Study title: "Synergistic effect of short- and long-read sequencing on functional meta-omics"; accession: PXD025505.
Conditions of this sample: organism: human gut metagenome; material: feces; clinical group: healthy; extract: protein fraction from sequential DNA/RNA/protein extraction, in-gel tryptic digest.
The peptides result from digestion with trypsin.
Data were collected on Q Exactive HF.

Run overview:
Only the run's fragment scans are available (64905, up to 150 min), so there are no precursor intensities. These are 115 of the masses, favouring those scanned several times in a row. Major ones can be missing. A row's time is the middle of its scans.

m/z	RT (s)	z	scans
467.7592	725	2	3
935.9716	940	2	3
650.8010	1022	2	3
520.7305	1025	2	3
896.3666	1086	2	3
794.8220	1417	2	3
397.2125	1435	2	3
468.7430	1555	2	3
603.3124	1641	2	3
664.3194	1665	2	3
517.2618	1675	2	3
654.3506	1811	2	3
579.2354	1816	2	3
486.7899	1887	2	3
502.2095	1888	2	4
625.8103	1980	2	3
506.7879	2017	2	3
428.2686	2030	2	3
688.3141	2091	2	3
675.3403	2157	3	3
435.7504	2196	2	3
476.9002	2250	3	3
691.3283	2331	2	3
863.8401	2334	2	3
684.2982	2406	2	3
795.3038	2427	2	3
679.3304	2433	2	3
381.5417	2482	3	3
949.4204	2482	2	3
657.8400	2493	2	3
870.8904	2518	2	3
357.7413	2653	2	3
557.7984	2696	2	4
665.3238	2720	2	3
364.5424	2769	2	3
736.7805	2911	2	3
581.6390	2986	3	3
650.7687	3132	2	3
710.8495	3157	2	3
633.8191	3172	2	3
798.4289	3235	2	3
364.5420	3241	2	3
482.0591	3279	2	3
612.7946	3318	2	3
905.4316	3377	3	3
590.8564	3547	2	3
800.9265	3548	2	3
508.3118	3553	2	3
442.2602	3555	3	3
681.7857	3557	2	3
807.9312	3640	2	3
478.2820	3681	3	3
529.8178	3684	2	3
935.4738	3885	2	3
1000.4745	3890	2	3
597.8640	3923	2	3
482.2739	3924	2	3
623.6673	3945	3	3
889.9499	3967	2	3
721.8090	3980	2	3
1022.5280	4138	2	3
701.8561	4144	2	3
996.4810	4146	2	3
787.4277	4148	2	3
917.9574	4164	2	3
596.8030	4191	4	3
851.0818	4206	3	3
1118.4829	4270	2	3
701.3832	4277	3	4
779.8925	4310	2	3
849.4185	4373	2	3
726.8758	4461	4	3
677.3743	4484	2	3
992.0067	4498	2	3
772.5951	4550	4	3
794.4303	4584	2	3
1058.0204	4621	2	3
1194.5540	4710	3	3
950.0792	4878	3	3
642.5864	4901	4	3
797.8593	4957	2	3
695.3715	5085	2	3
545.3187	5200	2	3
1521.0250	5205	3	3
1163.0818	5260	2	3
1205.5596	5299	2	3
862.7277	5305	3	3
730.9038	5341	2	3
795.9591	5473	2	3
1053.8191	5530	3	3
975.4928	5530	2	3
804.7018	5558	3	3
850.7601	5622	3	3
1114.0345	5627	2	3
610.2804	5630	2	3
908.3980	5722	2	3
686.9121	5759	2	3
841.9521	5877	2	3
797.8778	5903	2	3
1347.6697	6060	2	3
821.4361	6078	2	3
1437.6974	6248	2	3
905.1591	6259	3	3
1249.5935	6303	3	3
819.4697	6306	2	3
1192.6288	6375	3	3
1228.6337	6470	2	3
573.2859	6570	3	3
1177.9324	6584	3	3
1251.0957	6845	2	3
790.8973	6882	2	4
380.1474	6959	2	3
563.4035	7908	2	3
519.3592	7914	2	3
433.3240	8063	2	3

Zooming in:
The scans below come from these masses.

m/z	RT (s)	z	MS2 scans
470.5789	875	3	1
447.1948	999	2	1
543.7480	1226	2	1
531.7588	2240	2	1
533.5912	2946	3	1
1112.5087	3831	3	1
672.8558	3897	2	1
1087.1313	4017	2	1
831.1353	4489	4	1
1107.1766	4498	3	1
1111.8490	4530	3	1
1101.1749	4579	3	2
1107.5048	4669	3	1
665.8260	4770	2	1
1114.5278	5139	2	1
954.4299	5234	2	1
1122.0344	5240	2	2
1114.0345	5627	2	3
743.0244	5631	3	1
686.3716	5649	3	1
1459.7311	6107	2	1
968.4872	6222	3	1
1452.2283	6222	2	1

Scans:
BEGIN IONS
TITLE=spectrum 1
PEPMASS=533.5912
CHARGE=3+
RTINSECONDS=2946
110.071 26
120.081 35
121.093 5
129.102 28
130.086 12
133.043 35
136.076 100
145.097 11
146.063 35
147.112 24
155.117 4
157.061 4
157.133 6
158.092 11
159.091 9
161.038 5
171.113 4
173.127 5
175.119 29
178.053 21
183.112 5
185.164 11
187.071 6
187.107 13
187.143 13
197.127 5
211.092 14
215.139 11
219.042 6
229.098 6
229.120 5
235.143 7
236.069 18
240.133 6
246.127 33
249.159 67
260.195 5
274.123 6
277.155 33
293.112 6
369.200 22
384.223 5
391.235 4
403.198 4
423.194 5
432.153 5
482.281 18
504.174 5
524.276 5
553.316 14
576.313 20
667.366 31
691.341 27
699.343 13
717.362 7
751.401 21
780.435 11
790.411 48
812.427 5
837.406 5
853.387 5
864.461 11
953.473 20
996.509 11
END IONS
Plausible peptides:
- C[+57.0215]IDDVSEINAIGHR 99%
Annotated peaks: 110.071 = imm. H; 133.043 = a1+; 158.092 = y1-NH3+; 175.119 = y1+; 246.127 = a2+; 274.123 = b2+; 369.200 = y3+; 482.281 = y4+; 504.174 = b4+; 553.316 = y5+; 667.366 = y6+; 780.435 = y7+; 996.509 = y9+

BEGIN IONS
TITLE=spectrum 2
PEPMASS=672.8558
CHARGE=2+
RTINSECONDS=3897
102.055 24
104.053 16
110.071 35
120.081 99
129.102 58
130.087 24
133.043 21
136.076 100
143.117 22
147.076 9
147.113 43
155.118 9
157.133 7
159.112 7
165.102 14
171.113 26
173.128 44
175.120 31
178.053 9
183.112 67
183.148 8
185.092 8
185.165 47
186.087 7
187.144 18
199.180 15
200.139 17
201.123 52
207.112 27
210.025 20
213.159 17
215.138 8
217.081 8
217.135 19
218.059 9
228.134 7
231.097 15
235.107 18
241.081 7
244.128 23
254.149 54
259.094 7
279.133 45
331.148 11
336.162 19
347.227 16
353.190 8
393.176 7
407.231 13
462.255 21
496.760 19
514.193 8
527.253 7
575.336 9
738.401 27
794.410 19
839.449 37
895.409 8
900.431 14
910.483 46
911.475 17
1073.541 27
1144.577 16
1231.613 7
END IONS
Plausible peptides:
- LSAYATYIDSIK 99%
Annotated peaks: 129.102 = y1-H2O+; 130.087 = y1-NH3+; 136.076 = imm. Y; 147.113 = y1+; 173.128 = a2+; 183.112 = b2-H2O+; 201.123 = b2+; 207.112 = AY-CO internal; 235.107 = AY internal; 254.149 = b3-H2O+; 347.227 = y3+; 393.176 = SAYA internal; 462.255 = y4+; 575.336 = y5+; 738.401 = y6+; 839.449 = y7+; 910.483 = y8+; 1073.541 = y9+; 1144.577 = y10+; 1231.613 = y11+

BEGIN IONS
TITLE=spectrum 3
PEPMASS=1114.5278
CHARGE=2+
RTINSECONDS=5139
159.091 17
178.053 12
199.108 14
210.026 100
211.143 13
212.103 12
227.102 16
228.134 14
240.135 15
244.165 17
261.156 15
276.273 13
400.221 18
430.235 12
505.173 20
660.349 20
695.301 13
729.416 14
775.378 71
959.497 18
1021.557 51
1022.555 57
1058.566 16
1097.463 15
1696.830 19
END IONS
Plausible peptides:
- QMFDAEGYEVVAIN[+0.9840]DLTSPK 90%
Annotated peaks: 244.165 = y2+; 505.173 = b4-NH3+; 660.349 = y6+; 775.378 = y7+; 959.497 = y9+; 1058.566 = y10+

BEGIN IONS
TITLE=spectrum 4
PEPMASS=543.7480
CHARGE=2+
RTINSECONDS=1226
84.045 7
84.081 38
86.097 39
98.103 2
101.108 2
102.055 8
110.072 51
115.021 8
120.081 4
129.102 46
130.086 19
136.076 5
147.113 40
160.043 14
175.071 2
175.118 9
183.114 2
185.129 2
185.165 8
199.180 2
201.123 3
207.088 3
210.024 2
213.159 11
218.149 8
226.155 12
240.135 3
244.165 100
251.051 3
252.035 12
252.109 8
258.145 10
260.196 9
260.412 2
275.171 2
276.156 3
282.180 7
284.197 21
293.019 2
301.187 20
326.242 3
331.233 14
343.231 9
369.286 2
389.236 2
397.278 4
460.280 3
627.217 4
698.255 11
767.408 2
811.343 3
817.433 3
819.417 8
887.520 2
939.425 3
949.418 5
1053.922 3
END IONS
Plausible peptides:
- HNDMEALEK 99%
Annotated peaks: 84.045 = imm. E-H2O; 84.081 = imm. K-NH3; 86.097 = imm. L/I; 101.108 = imm. K; 102.055 = imm. E; 110.072 = imm. H; 129.102 = y1-H2O+; 130.086 = y1-NH3+; 147.113 = y1+; 252.109 = b2+; 258.145 = y2-H2O+; 276.156 = y2+; 389.236 = y3+; 460.280 = y4+; 627.217 = b5+; 698.255 = b6+; 811.343 = b7+; 949.418 = y8+

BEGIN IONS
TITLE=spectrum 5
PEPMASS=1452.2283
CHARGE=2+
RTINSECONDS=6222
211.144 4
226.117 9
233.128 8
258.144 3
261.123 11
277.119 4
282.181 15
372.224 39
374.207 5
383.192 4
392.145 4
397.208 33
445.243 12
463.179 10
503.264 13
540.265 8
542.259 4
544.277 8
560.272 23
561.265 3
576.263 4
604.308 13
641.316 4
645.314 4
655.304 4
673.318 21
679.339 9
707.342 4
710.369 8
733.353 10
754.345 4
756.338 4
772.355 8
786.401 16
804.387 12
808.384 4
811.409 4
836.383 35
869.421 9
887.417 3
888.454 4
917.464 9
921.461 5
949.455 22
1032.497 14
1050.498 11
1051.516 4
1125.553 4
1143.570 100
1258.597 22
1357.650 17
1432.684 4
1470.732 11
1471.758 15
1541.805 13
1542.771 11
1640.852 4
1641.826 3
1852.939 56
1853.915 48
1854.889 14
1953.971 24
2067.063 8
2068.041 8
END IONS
Plausible peptides:
- YPIADFEITPDVAIVDPELAETMPQK as its M+1 isotope 99%
Annotated peaks: 211.144 = PI internal; 226.117 = PQ internal; 233.128 = a2+; 258.144 = y2-NH3+; 261.123 = b2+; 277.119 = FE internal; 282.181 = PIA internal; 372.224 = y3+; 374.207 = b3+; 383.192 = PDVA internal; 392.145 = DFE internal; 397.208 = PIAD internal; 445.243 = b4+; 463.179 = ADFE internal; 503.264 = y4+; 540.265 = PELAE internal; 542.259 = b5-H2O+; 544.277 = PIADF internal; 560.272 = b5+; 604.308 = y5+; 641.316 = PELAET internal; 673.318 = PIADFE internal; 679.339 = a6+; 707.342 = b6+; 733.353 = y6+; 804.387 = y7+; 808.384 = a7+; 836.383 = b7+; 917.464 = y8+; 949.455 = b8+; 1032.497 = b9-H2O+; 1050.498 = b9+; 1125.553 = y10-H2O+; 1143.570 = y10+; 1258.597 = y11+; 1357.650 = y12+; 1432.684 = b13+; 1470.732 = y13+; 1541.805 = y14+; 1640.852 = y15+; 1852.939 = y17+; 1953.971 = y18+; 2067.063 = y19+

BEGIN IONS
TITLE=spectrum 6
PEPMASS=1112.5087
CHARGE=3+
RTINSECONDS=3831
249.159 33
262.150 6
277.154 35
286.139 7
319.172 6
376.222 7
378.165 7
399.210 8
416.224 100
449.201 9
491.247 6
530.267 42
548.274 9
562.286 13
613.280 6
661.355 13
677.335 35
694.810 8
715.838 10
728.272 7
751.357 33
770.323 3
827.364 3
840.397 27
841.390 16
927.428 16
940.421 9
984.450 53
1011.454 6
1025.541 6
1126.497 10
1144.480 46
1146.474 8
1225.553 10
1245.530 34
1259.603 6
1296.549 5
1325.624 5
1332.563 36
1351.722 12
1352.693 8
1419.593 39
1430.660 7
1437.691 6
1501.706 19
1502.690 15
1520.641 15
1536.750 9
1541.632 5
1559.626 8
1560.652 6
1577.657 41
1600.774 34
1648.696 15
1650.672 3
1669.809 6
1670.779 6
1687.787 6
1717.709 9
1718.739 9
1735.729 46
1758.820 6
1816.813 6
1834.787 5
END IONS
Plausible peptides:
- IYVDAVINHM[+15.9949]SGNAVSAGTSSTC[+57.0215]GSYFNPGSR 99%
Annotated peaks: 249.159 = a2+; 262.150 = y2+; 277.154 = b2+; 286.139 = VDA internal; 319.172 = y3+; 376.222 = b3+; 378.165 = YVD internal; 416.224 = y4+; 449.201 = YVDA internal; 491.247 = b4+; 530.267 = y5+; 562.286 = b5+; 661.355 = b6+; 677.335 = y6+; 715.838 = b13++; 751.357 = b14++; 840.397 = y7+; 927.428 = y8+; 984.450 = y9+; 1025.541 = b9+; 1144.480 = y10+; 1245.530 = y11+; 1259.603 = b11+; 1332.563 = y12+; 1419.593 = y13+; 1430.660 = b13+; 1501.706 = b14+; 1520.641 = y14+; 1577.657 = y15+; 1600.774 = b15+; 1648.696 = y16+; 1669.809 = b16-H2O+; 1670.779 = b16-NH3+; 1717.709 = y17-H2O+; 1735.729 = y17+; 1834.787 = y18+

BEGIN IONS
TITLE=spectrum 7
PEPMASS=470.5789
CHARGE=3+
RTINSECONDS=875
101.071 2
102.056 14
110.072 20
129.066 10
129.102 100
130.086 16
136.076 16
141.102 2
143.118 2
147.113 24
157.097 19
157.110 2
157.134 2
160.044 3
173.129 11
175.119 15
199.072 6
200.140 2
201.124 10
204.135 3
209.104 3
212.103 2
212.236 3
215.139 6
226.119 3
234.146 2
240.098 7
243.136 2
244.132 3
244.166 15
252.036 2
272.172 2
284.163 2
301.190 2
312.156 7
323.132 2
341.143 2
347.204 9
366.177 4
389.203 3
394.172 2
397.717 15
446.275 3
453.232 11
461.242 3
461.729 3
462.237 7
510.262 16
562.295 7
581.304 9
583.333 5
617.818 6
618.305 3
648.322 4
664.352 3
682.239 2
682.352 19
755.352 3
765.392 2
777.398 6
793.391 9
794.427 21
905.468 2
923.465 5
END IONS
Plausible peptides:
- GVESIEPNHGNKK as its M+1 isotope 99%
Annotated peaks: 102.056 = imm. E; 110.072 = imm. H; 129.102 = a2+; 130.086 = y1-NH3+; 147.113 = y1+; 157.097 = b2+; 173.129 = SI-CO internal; 201.124 = SI internal; 212.103 = PN internal; 215.139 = IE-CO internal; 243.136 = IE internal; 323.132 = EPN-H2O internal; 341.143 = EPN internal; 389.203 = y7-NH3++; 397.717 = y7++; 446.275 = y4+; 453.232 = y8-H2O++; 462.237 = y8++; 510.262 = y9-NH3++; 562.295 = y10++; 583.333 = y5+; 617.818 = y11-H2O++; 618.305 = y11-NH3++; 648.322 = PNHGNK internal; 777.398 = y7-NH3+; 794.427 = y7+; 905.468 = y8-H2O+; 923.465 = y8+

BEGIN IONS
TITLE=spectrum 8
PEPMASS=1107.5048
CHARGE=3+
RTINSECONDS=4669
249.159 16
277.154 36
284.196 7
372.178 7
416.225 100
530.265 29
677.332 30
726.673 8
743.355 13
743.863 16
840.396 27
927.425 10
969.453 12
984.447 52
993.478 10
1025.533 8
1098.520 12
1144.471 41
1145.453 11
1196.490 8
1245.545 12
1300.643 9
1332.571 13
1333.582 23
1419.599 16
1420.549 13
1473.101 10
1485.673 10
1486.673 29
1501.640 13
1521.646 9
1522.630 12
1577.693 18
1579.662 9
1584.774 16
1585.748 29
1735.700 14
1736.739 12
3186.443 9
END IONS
Plausible peptides:
- IYVDAVINHMSGNAVSAGTSSTC[+57.0215]GSYFNPGSR as its M+1 isotope 65%
- IYVDAVINHMSGN[+0.9840]AVSAGTSSTC[+57.0215]GSYFNPGSR 15%
The extra dalton could be deamidation or an isotope peak.
Annotated peaks (best match): 249.159 = a2+; 277.154 = b2+; 284.196 = AVI internal; 416.225 = y4+; 530.265 = y5+; 677.332 = y6+; 743.355 = b14++; 743.863 = b14++ M+1; 840.396 = y7+; 927.425 = y8+; 984.447 = y9+; 1025.533 = b9+; 1144.471 = y10+; 1245.545 = y11+; 1300.643 = b12+; 1332.571 = y12+; 1333.582 = y12+ M+1; 1419.599 = y13+; 1577.693 = y15+; 1584.774 = b15+; 1735.700 = y17+

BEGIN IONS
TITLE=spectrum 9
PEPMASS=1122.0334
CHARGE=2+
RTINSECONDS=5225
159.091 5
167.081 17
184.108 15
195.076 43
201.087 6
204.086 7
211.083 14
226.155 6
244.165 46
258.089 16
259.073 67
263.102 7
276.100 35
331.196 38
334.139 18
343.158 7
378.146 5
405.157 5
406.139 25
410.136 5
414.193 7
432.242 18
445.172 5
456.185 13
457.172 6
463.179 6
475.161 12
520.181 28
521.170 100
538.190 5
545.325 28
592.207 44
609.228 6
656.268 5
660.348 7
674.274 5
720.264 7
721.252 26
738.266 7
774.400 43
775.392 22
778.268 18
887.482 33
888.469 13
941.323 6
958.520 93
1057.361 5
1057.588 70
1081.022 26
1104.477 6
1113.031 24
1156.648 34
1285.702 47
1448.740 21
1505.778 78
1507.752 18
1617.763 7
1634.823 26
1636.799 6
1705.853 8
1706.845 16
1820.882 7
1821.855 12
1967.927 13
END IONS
Plausible peptides:
- QM[+15.9949]FDAEGYEVVAINDLTSPK 99%
Annotated peaks: 201.087 = AE internal; 226.155 = y2-H2O+; 244.165 = y2+; 258.089 = b2-H2O+; 259.073 = b2-NH3+; 263.102 = FD internal; 276.100 = b2+; 331.196 = y3+; 334.139 = FDA internal; 343.158 = IND internal; 405.157 = b3-H2O+; 406.139 = b3-NH3+; 410.136 = M[+15.9949]FD internal; 432.242 = y4+; 463.179 = FDAE internal; 520.181 = b4-H2O+; 521.170 = b4-NH3+; 538.190 = b4+; 545.325 = y5+; 592.207 = b5-NH3+; 609.228 = b5+; 660.348 = y6+; 674.274 = b6-CH4SO+; 720.264 = b6-H2O+; 721.252 = b6-NH3+; 738.266 = b6+; 774.400 = y7+; 778.268 = b7-NH3+; 887.482 = y8+; 941.323 = b8-NH3+; 958.520 = y9+; 1057.588 = y10+; 1113.031 = precursor-H2O++; 1156.648 = y11+; 1285.702 = y12+; 1448.740 = y13+; 1505.778 = y14+; 1617.763 = y15-NH3+; 1634.823 = y15+; 1705.853 = y16+; 1706.845 = y16+ M+1; 1820.882 = y17+; 1967.927 = y18+

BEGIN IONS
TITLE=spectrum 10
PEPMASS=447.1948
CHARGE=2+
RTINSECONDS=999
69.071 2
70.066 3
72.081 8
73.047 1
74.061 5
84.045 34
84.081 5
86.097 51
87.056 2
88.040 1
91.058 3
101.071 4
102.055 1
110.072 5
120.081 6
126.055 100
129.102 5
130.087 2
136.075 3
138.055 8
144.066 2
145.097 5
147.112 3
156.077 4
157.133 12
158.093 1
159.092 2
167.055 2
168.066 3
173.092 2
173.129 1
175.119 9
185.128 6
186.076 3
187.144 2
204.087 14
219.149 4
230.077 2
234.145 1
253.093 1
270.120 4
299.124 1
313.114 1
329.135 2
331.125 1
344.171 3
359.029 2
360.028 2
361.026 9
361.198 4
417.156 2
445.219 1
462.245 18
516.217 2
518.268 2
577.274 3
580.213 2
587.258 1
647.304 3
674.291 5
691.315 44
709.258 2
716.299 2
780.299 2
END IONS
Plausible peptides:
- IAEYM[+15.9949]NH 90%
Annotated peaks: 84.045 = imm. E-H2O; 86.097 = imm. L/I; 87.056 = imm. N; 102.055 = imm. E; 110.072 = imm. H; 136.075 = imm. Y; 156.077 = y1+; 157.133 = a2+; 185.128 = b2+; 253.093 = y2-NH3+; 270.120 = y2+; 417.156 = y3+; 516.217 = y4-CH4SO+; 580.213 = y4+; 709.258 = y5+; 716.299 = y6-CH4SO+; 780.299 = y6+

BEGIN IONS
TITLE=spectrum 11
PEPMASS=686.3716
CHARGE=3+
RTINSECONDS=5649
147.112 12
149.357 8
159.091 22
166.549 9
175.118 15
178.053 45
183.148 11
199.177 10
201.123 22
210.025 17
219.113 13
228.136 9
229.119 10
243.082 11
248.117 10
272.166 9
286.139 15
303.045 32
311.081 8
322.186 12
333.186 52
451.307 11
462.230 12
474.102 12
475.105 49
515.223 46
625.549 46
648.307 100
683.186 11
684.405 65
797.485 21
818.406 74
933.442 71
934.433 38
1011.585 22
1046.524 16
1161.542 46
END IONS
Plausible peptides:
- KNILSQIVDIDGIWEGTR 99%
Annotated peaks: 159.091 = imm. W; 175.118 = y1+; 201.123 = LS internal; 228.136 = NI internal; 229.119 = DI internal; 286.139 = IDG internal; 333.186 = y3+; 451.307 = b4-H2O+; 462.230 = y4+; 648.307 = y5+; 684.405 = b6+; 797.485 = b7+; 818.406 = y7+; 933.442 = y8+; 1011.585 = b9+; 1046.524 = y9+; 1161.542 = y10+

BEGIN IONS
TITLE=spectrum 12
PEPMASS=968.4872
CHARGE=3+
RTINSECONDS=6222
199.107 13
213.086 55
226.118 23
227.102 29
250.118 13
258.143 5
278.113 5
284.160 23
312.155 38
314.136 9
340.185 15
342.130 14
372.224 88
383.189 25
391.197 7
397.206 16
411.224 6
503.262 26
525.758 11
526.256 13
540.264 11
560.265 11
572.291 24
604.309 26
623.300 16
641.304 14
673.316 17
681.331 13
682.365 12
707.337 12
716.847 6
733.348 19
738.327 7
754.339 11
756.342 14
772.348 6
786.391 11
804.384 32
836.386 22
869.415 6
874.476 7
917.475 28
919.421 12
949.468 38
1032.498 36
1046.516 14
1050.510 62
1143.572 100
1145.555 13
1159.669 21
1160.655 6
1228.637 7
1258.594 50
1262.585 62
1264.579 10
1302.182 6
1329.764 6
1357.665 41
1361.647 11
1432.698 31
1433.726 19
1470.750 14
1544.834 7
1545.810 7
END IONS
Plausible peptides:
- YPIADFEITPDVAIVDPELAETMPQK as its M+1 isotope 98%
Annotated peaks: 199.107 = TP internal; 213.086 = PD internal; 226.118 = PQ internal; 227.102 = PE internal; 258.143 = y2-NH3+; 312.155 = PDV internal; 314.136 = TPD internal; 340.185 = PEL internal; 342.130 = DPE internal; 372.224 = y3+; 383.189 = PDVA internal; 397.206 = PIAD internal; 411.224 = PELA internal; 503.262 = y4+; 540.264 = PELAE internal; 560.265 = b5+; 572.291 = y10++; 604.309 = y5+; 673.316 = PIADFE internal; 707.337 = b6+; 733.348 = y6+; 786.391 = y7-H2O+; 804.384 = y7+; 836.386 = b7+; 917.475 = y8+; 949.468 = b8+; 1032.498 = b9-H2O+; 1046.516 = y9+; 1050.510 = b9+; 1143.572 = y10+; 1258.594 = y11+; 1262.585 = b11+; 1357.665 = y12+; 1361.647 = b12+; 1432.698 = b13+; 1470.750 = y13+; 1545.810 = b14+

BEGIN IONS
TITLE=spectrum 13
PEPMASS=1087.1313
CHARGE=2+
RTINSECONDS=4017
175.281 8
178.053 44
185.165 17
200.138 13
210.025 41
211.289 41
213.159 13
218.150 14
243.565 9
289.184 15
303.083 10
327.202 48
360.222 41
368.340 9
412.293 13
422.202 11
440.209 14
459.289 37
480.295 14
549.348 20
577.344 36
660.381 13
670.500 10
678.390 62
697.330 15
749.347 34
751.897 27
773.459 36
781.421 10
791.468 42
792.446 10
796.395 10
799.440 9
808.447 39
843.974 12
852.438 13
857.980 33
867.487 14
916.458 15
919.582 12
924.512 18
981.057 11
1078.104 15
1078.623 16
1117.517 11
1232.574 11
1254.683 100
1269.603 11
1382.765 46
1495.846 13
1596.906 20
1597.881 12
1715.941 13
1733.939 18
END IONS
Plausible peptides:
- VINIHTIKPLDEELVVAAAK 99%
Annotated peaks: 185.165 = a2+; 200.138 = y2-H2O+; 213.159 = b2+; 218.150 = y2+; 289.184 = y3+; 327.202 = b3+; 360.222 = y4+; 459.289 = y5+; 549.348 = a5+; 577.344 = b5+; 660.381 = b6-H2O+; 678.390 = b6+; 697.330 = PLDEEL internal; 751.897 = b13++; 773.459 = b7-H2O+; 791.468 = b7+; 799.440 = b14-H2O++; 808.447 = b14++; 857.980 = b15++; 867.487 = y16++; 919.582 = b8+; 981.057 = y18++; 1078.104 = precursor-H2O++; 1078.623 = precursor-NH3++; 1254.683 = y12+; 1382.765 = y13+; 1495.846 = y14+; 1596.906 = y15+; 1597.881 = b14-H2O+; 1715.941 = y16-H2O+; 1733.939 = y16+

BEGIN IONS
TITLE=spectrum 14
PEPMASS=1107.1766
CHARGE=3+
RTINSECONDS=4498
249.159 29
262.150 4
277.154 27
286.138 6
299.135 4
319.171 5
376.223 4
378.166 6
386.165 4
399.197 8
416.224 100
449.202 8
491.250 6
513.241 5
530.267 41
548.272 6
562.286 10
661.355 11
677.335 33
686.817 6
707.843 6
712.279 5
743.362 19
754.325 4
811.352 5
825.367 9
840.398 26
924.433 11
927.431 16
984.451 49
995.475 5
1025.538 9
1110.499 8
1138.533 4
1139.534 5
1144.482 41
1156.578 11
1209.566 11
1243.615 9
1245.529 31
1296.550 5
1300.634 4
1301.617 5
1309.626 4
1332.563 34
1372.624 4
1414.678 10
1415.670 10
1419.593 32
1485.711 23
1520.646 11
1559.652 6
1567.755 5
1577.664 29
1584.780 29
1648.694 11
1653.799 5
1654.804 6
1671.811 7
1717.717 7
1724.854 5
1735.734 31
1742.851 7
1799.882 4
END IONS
Compared with scan 6, this peptide measures about 16.00 Da lighter. Shared peaks include scan 6's y10+, y11+, y12+, y13+, y14+, y15+, y16+ and y17+. Moved by the same mass, divided by the ion's charge: that scan's b11+ to 1243.615, b13+ to 1414.678, b13++ to 707.843, b14+ to 1485.711, b14++ to 743.362.
Plausible peptides:
- IYVDAVINHMSGNAVSAGTSSTC[+57.0215]GSYFNPGSR 99%
Annotated peaks: 249.159 = a2+; 262.150 = y2+; 277.154 = b2+; 286.138 = VDA internal; 319.171 = y3+; 376.223 = b3+; 378.166 = YVD internal; 399.197 = y4-NH3+; 416.224 = y4+; 449.202 = YVDA internal; 491.250 = b4+; 513.241 = y5-NH3+; 530.267 = y5+; 562.286 = b5+; 661.355 = b6+; 677.335 = y6+; 707.843 = b13++; 743.362 = b14++; 840.398 = y7+; 927.431 = y8+; 984.451 = y9+; 1025.538 = b9+; 1144.482 = y10+; 1156.578 = b10+; 1243.615 = b11+; 1245.529 = y11+; 1300.634 = b12+; 1332.563 = y12+; 1414.678 = b13+; 1415.670 = b13+ M+1; 1419.593 = y13+; 1485.711 = b14+; 1520.646 = y14+; 1559.652 = y15-H2O+; 1567.755 = b15-NH3+; 1577.664 = y15+; 1584.780 = b15+; 1648.694 = y16+; 1653.799 = b16-H2O+; 1654.804 = b16-H2O+ M+1; 1671.811 = b16+; 1717.717 = y17-H2O+; 1724.854 = b17-H2O+; 1735.734 = y17+; 1742.851 = b17+; 1799.882 = b18+

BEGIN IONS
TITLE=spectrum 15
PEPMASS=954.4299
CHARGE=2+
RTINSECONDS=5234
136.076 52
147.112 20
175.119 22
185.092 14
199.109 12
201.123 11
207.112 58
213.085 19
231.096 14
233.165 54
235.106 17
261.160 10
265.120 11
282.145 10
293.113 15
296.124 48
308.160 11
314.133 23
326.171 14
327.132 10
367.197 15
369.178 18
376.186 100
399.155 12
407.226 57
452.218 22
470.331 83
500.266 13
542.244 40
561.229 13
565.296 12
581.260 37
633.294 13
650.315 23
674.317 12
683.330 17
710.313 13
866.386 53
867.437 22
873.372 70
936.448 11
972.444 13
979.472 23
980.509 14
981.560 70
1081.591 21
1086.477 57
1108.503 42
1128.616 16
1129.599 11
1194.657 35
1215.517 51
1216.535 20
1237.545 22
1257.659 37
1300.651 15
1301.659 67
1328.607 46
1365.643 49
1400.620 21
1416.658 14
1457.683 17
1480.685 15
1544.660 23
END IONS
Plausible peptides:
- SFQSELENVYEEYNR as its M+1 isotope 99%
Annotated peaks: 136.076 = imm. Y; 175.119 = y1+; 207.112 = a2+; 235.106 = b2+; 452.218 = y3+; 561.229 = b5-H2O+; 581.260 = y4+; 674.317 = b6-H2O+; 710.313 = y5+; 873.372 = y6+; 972.444 = y7+; 1086.477 = y8+; 1215.517 = y9+; 1328.607 = y10+; 1457.683 = y11+; 1544.660 = y12+

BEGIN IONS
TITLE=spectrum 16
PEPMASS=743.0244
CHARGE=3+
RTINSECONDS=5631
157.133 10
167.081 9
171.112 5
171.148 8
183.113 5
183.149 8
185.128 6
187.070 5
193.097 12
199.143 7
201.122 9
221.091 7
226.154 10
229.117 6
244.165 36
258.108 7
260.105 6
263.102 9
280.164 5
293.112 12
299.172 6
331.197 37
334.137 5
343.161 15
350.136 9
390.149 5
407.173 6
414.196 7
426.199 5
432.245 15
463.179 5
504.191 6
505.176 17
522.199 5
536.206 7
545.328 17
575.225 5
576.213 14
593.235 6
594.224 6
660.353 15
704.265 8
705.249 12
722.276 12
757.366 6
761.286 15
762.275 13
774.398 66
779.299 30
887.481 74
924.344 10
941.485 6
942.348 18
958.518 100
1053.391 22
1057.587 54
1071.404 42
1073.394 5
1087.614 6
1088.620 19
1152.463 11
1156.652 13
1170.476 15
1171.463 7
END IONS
Compared with scan 3, the neutral mass is about 0.99 Da lighter. The peaks in common include scan 3's y2+ and y6+. Moved by the same mass: that scan's y7+ to 774.398, y9+ to 958.518, y10+ to 1057.587.
Plausible peptides:
- QMFDAEGYEVVAINDLTSPK 99%
Annotated peaks: 157.133 = AI-CO internal; 171.112 = VA internal; 171.148 = VV-CO internal; 185.128 = AI internal; 187.070 = DA internal; 193.097 = GY-CO internal; 199.143 = VV internal; 201.122 = EV-CO internal; 221.091 = GY internal; 226.154 = y2-H2O+; 229.117 = EV internal; 244.165 = y2+; 258.108 = AEG internal; 260.105 = b2+; 263.102 = FD internal; 293.112 = YE internal; 299.172 = AIN internal; 331.197 = y3+; 334.137 = FDA internal; 343.161 = IND internal; 350.136 = EGY internal; 390.149 = b3-NH3+; 407.173 = b3+; 414.196 = AIND internal; 432.245 = y4+; 463.179 = FDAE internal; 504.191 = b4-H2O+; 505.176 = b4-NH3+; 522.199 = b4+; 545.328 = y5+; 575.225 = b5-H2O+; 576.213 = b5-NH3+; 593.235 = b5+; 660.353 = y6+; 704.265 = b6-H2O+; 705.249 = b6-NH3+; 722.276 = b6+; 757.366 = y7-NH3+; 761.286 = b7-H2O+; 762.275 = b7-NH3+; 774.398 = y7+; 779.299 = b7+; 887.481 = y8+; 924.344 = b8-H2O+; 941.485 = y9-NH3+; 958.518 = y9+; 1053.391 = b9-H2O+; 1057.587 = y10+; 1071.404 = b9+; 1152.463 = b10-H2O+; 1156.652 = y11+; 1170.476 = b10+

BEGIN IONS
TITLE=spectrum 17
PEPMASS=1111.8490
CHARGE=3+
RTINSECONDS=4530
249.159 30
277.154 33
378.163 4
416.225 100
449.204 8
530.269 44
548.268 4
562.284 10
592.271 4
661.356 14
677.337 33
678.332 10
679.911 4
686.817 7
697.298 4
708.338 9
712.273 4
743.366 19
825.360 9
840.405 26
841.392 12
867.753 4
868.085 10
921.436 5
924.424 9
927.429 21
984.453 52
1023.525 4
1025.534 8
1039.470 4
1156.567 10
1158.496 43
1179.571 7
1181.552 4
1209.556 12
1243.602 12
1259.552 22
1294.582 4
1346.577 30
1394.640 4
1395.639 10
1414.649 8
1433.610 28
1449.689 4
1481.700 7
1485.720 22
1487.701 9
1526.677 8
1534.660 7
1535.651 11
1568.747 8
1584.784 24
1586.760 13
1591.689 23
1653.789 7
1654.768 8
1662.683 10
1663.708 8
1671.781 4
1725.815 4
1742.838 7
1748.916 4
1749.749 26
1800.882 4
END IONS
Against scan 14, the neutral mass is about 14.02 Da heavier. Recurring here: scan 14's b15+, b17+, y4+, y5+, y6+, y7+, y8+ and y9+. Moved by the same mass: scan 14's y10+ to 1158.496, y11+ to 1259.552, y12+ to 1346.577, y13+ to 1433.610, y14+ to 1534.660.
Plausible peptides:
- IYVDAVINHMSGNAVSAGTSSTC[+71.0371]GSYFNPGSR 90%
Annotated peaks: 249.159 = a2+; 277.154 = b2+; 378.163 = YVD internal; 416.225 = y4+; 449.204 = YVDA internal; 530.269 = y5+; 562.284 = b5+; 661.356 = b6+; 677.337 = y6+; 743.366 = b14++; 840.405 = y7+; 927.429 = y8+; 984.453 = y9+; 1025.534 = b9+; 1156.567 = b10+; 1158.496 = y10+; 1243.602 = b11+; 1259.552 = y11+; 1346.577 = y12+; 1433.610 = y13+; 1485.720 = b14+; 1534.660 = y14+; 1535.651 = y14+ M+1; 1584.784 = b15+; 1591.689 = y15+; 1653.789 = b16-H2O+; 1654.768 = b16-NH3+; 1725.815 = b17-NH3+; 1742.838 = b17+; 1749.749 = y17+

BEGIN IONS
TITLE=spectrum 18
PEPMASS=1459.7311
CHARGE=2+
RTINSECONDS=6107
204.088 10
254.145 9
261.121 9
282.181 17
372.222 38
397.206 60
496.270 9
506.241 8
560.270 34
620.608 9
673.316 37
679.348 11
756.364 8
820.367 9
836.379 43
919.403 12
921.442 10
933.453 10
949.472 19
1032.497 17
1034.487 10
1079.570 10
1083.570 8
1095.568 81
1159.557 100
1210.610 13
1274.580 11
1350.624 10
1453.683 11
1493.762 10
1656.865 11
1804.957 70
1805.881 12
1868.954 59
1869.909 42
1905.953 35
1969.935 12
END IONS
Plausible peptides:
- YPIADFEITPDVAIVDPELAETM[+15.9949]PQK 90%
Annotated peaks: 261.121 = b2+; 282.181 = PIA internal; 372.222 = y3+; 397.206 = PIAD internal; 560.270 = b5+; 673.316 = PIADFE internal; 836.379 = b7+; 933.453 = y8+; 949.472 = b8+; 1032.497 = b9-H2O+; 1095.568 = y10-CH4SO+; 1159.557 = y10+; 1274.580 = y11+; 1656.865 = y15+; 1868.954 = y17+

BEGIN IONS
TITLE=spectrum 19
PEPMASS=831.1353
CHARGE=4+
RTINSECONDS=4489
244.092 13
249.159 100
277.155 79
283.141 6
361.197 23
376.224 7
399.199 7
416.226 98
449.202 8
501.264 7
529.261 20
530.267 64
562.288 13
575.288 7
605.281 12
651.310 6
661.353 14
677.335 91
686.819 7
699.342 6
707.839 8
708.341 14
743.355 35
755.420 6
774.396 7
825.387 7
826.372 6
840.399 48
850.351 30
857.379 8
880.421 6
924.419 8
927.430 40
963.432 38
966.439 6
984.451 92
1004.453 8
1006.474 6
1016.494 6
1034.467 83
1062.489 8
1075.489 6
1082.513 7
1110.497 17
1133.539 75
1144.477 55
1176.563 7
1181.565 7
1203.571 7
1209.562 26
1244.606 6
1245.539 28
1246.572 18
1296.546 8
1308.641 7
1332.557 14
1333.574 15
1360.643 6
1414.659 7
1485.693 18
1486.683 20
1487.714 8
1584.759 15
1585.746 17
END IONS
Plausible peptides:
- IYVDAVINHMSGNAVSAGTSSTC[+57.0215]GSYFNPGSR as its M+2 isotope 90%
Annotated peaks: 249.159 = a2+; 277.155 = b2+; 376.224 = b3+; 399.199 = y4-NH3+; 416.226 = y4+; 449.202 = YVDA internal; 530.267 = y5+; 562.288 = b5+; 661.353 = b6+; 677.335 = y6+; 699.342 = b13-NH3++; 707.839 = b13++; 708.341 = b13++ M+1; 743.355 = b14++; 826.372 = precursor-NH3++++; 840.399 = y7+; 927.430 = y8+; 966.439 = y9-H2O+; 984.451 = y9+; 1144.477 = y10+; 1245.539 = y11+; 1332.557 = y12+; 1414.659 = b13+; 1485.693 = b14+; 1584.759 = b15+

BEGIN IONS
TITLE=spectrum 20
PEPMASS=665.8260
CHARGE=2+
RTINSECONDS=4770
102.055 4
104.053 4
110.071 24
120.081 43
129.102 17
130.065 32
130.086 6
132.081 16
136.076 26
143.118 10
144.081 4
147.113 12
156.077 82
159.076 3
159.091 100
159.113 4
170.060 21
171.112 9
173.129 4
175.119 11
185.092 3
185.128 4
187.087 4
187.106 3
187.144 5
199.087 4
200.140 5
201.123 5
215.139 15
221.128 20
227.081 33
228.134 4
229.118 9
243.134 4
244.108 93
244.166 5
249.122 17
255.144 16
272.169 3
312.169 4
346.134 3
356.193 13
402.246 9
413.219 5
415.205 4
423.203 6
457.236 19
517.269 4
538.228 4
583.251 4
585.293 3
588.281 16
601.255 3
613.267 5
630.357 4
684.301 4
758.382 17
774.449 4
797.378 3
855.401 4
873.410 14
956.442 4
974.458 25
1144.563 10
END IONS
Plausible peptides:
- WGITDGLMTTVH 99%
Annotated peaks: 104.053 = imm. M; 110.071 = imm. H; 143.118 = GI-CO internal; 156.077 = y1+; 159.091 = imm. W; 171.112 = GI internal; 173.129 = TV-CO internal; 187.144 = IT-CO internal; 201.123 = TV internal; 215.139 = IT internal; 244.108 = b2+; 255.144 = y2+; 356.193 = y3+; 457.236 = y4+; 588.281 = y5+; 758.382 = y7+; 855.401 = y8-H2O+; 873.410 = y8+; 956.442 = y9-H2O+; 974.458 = y9+; 1144.563 = y11+

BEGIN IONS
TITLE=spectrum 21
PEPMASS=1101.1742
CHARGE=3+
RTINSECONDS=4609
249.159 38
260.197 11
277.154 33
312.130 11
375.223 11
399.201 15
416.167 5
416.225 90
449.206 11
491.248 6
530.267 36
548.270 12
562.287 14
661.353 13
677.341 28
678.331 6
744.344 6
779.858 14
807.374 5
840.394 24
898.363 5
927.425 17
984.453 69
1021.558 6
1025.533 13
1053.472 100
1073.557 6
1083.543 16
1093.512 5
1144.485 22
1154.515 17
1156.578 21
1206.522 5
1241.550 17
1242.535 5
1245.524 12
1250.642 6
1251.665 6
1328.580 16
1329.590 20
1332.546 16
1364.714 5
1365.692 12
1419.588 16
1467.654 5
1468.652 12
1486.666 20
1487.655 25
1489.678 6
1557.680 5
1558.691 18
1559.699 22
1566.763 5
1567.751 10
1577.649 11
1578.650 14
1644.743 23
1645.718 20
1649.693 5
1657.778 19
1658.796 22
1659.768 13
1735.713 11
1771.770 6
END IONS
Against scan 14, this peptide measures about 18.01 Da lighter. The peaks in common include scan 14's y8+, y9+, y10+, y11+, y12+, y13+, y15+ and y17+. Moved by the same mass: that scan's b15+ to 1566.763.
Plausible peptides:
- IYVDAVINHMS[-18.0106]GNAVSAGTSSTC[+57.0215]GSYFNPGSR 75%
- IYVDAVINHMSGNAVS[-18.0106]AGTSSTC[+57.0215]GSYFNPGSR 10%
The site of the modification is ambiguous.
Annotated peaks (best match): 249.159 = a2+; 277.154 = b2+; 312.130 = S[-18.0106]GNA internal; 399.201 = y4-NH3+; 416.225 = y4+; 491.248 = b4+; 530.267 = y5+; 562.287 = b5+; 661.353 = b6+; 677.341 = y6+; 840.394 = y7+; 927.425 = y8+; 984.453 = y9+; 1025.533 = b9+; 1144.485 = y10+; 1156.578 = b10+; 1245.524 = y11+; 1332.546 = y12+; 1419.588 = y13+; 1566.763 = b15+; 1577.649 = y15+; 1578.650 = y15+ M+1; 1735.713 = y17+

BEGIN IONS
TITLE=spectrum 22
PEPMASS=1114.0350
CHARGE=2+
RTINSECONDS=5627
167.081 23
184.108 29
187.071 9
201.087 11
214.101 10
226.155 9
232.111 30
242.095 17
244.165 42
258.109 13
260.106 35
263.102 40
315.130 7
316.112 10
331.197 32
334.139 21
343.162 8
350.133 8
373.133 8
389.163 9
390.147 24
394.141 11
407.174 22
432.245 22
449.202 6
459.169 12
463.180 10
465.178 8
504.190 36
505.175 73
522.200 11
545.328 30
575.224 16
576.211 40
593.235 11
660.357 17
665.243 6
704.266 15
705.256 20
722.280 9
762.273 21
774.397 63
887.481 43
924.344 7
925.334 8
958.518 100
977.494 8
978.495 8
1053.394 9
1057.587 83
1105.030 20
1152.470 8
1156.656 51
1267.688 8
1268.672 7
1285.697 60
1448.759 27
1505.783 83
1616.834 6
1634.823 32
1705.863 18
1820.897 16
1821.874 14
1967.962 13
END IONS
Same neutral mass as scan 16, in a different charge state and at about the same time. The peaks in common include scan 16's y4+, y5+, y6+, y7+, y8+, y9+, y10+ and y11+.
Plausible peptides:
- QMFDAEGYEVVAINDLTSPK 99%
Annotated peaks: 187.071 = DA internal; 201.087 = AE internal; 226.155 = y2-H2O+; 232.111 = a2+; 242.095 = b2-H2O+; 244.165 = y2+; 258.109 = AEG internal; 260.106 = b2+; 263.102 = FD internal; 316.112 = DAE internal; 331.197 = y3+; 334.139 = FDA internal; 343.162 = IND internal; 350.133 = EGY internal; 373.133 = DAEG internal; 389.163 = b3-H2O+; 390.147 = b3-NH3+; 394.141 = MFD internal; 407.174 = b3+; 432.245 = y4+; 449.202 = GYEV internal; 463.180 = FDAE internal; 465.178 = MFDA internal; 504.190 = b4-H2O+; 505.175 = b4-NH3+; 522.200 = b4+; 545.328 = y5+; 575.224 = b5-H2O+; 576.211 = b5-NH3+; 593.235 = b5+; 660.357 = y6+; 704.266 = b6-H2O+; 705.256 = b6-NH3+; 722.280 = b6+; 762.273 = b7-NH3+; 774.397 = y7+; 887.481 = y8+; 925.334 = b8-NH3+; 958.518 = y9+; 1053.394 = b9-H2O+; 1057.587 = y10+; 1105.030 = precursor-H2O++; 1152.470 = b10-H2O+; 1156.656 = y11+; 1267.688 = y12-H2O+; 1268.672 = y12-NH3+; 1285.697 = y12+; 1448.759 = y13+; 1505.783 = y14+; 1634.823 = y15+; 1705.863 = y16+; 1820.897 = y17+; 1967.962 = y18+

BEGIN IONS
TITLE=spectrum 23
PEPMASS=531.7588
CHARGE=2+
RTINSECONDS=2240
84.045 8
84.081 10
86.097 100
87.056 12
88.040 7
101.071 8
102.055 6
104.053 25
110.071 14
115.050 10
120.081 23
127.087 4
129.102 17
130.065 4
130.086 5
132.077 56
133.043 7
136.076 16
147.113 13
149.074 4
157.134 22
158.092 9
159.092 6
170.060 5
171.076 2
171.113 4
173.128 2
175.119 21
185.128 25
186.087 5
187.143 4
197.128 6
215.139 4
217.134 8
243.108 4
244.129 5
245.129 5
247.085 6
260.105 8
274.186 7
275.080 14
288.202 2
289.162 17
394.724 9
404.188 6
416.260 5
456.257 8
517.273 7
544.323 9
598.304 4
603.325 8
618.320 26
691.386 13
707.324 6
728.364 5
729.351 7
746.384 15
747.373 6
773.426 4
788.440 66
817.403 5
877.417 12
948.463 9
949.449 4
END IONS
Plausible peptides:
- NC[+57.0215]PFQQLR 99%
Annotated peaks: 84.045 = imm. Q-NH3; 86.097 = imm. L/I; 87.056 = a1+; 101.071 = imm. Q; 120.081 = imm. F; 133.043 = imm. C(cam); 158.092 = y1-NH3+; 175.119 = y1+; 247.085 = a2+; 275.080 = b2+; 288.202 = y2+; 394.724 = y6++; 404.188 = FQQ internal; 416.260 = y3+; 517.273 = FQQL internal; 544.323 = y4+; 691.386 = y5+; 788.440 = y6+; 948.463 = y7+

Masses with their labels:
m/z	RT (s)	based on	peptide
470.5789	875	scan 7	GVESIEPNHGNKK as its M+1 isotope
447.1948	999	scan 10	IAEYM[+15.9949]NH
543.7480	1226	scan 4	HNDMEALEK
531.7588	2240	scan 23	NC[+57.0215]PFQQLR
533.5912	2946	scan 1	C[+57.0215]IDDVSEINAIGHR
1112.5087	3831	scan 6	IYVDAVINHM[+15.9949]SGNAVSAGTSSTC[+57.0215]GSYFNPGSR
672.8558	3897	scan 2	LSAYATYIDSIK
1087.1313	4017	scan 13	VINIHTIKPLDEELVVAAAK
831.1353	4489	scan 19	IYVDAVINHMSGNAVSAGTSSTC[+57.0215]GSYFNPGSR as its M+2 isotope
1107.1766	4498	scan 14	IYVDAVINHMSGNAVSAGTSSTC[+57.0215]GSYFNPGSR
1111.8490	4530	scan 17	IYVDAVINHMSGNAVSAGTSSTC[+71.0371]GSYFNPGSR
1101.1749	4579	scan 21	IYVDAVINHMS[-18.0106]GNAVSAGTSSTC[+57.0215]GSYFNPGSR (uncertain)
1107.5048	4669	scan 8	IYVDAVINHMSGNAVSAGTSSTC[+57.0215]GSYFNPGSR as its M+1 isotope (uncertain)
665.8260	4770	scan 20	WGITDGLMTTVH
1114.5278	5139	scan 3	QMFDAEGYEVVAIN[+0.9840]DLTSPK
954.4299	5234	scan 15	SFQSELENVYEEYNR as its M+1 isotope
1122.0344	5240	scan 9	QM[+15.9949]FDAEGYEVVAINDLTSPK
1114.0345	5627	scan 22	QMFDAEGYEVVAINDLTSPK
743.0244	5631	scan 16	QMFDAEGYEVVAINDLTSPK
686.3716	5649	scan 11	KNILSQIVDIDGIWEGTR
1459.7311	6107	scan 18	YPIADFEITPDVAIVDPELAETM[+15.9949]PQK
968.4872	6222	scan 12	YPIADFEITPDVAIVDPELAETMPQK as its M+1 isotope
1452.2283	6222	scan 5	YPIADFEITPDVAIVDPELAETMPQK as its M+1 isotope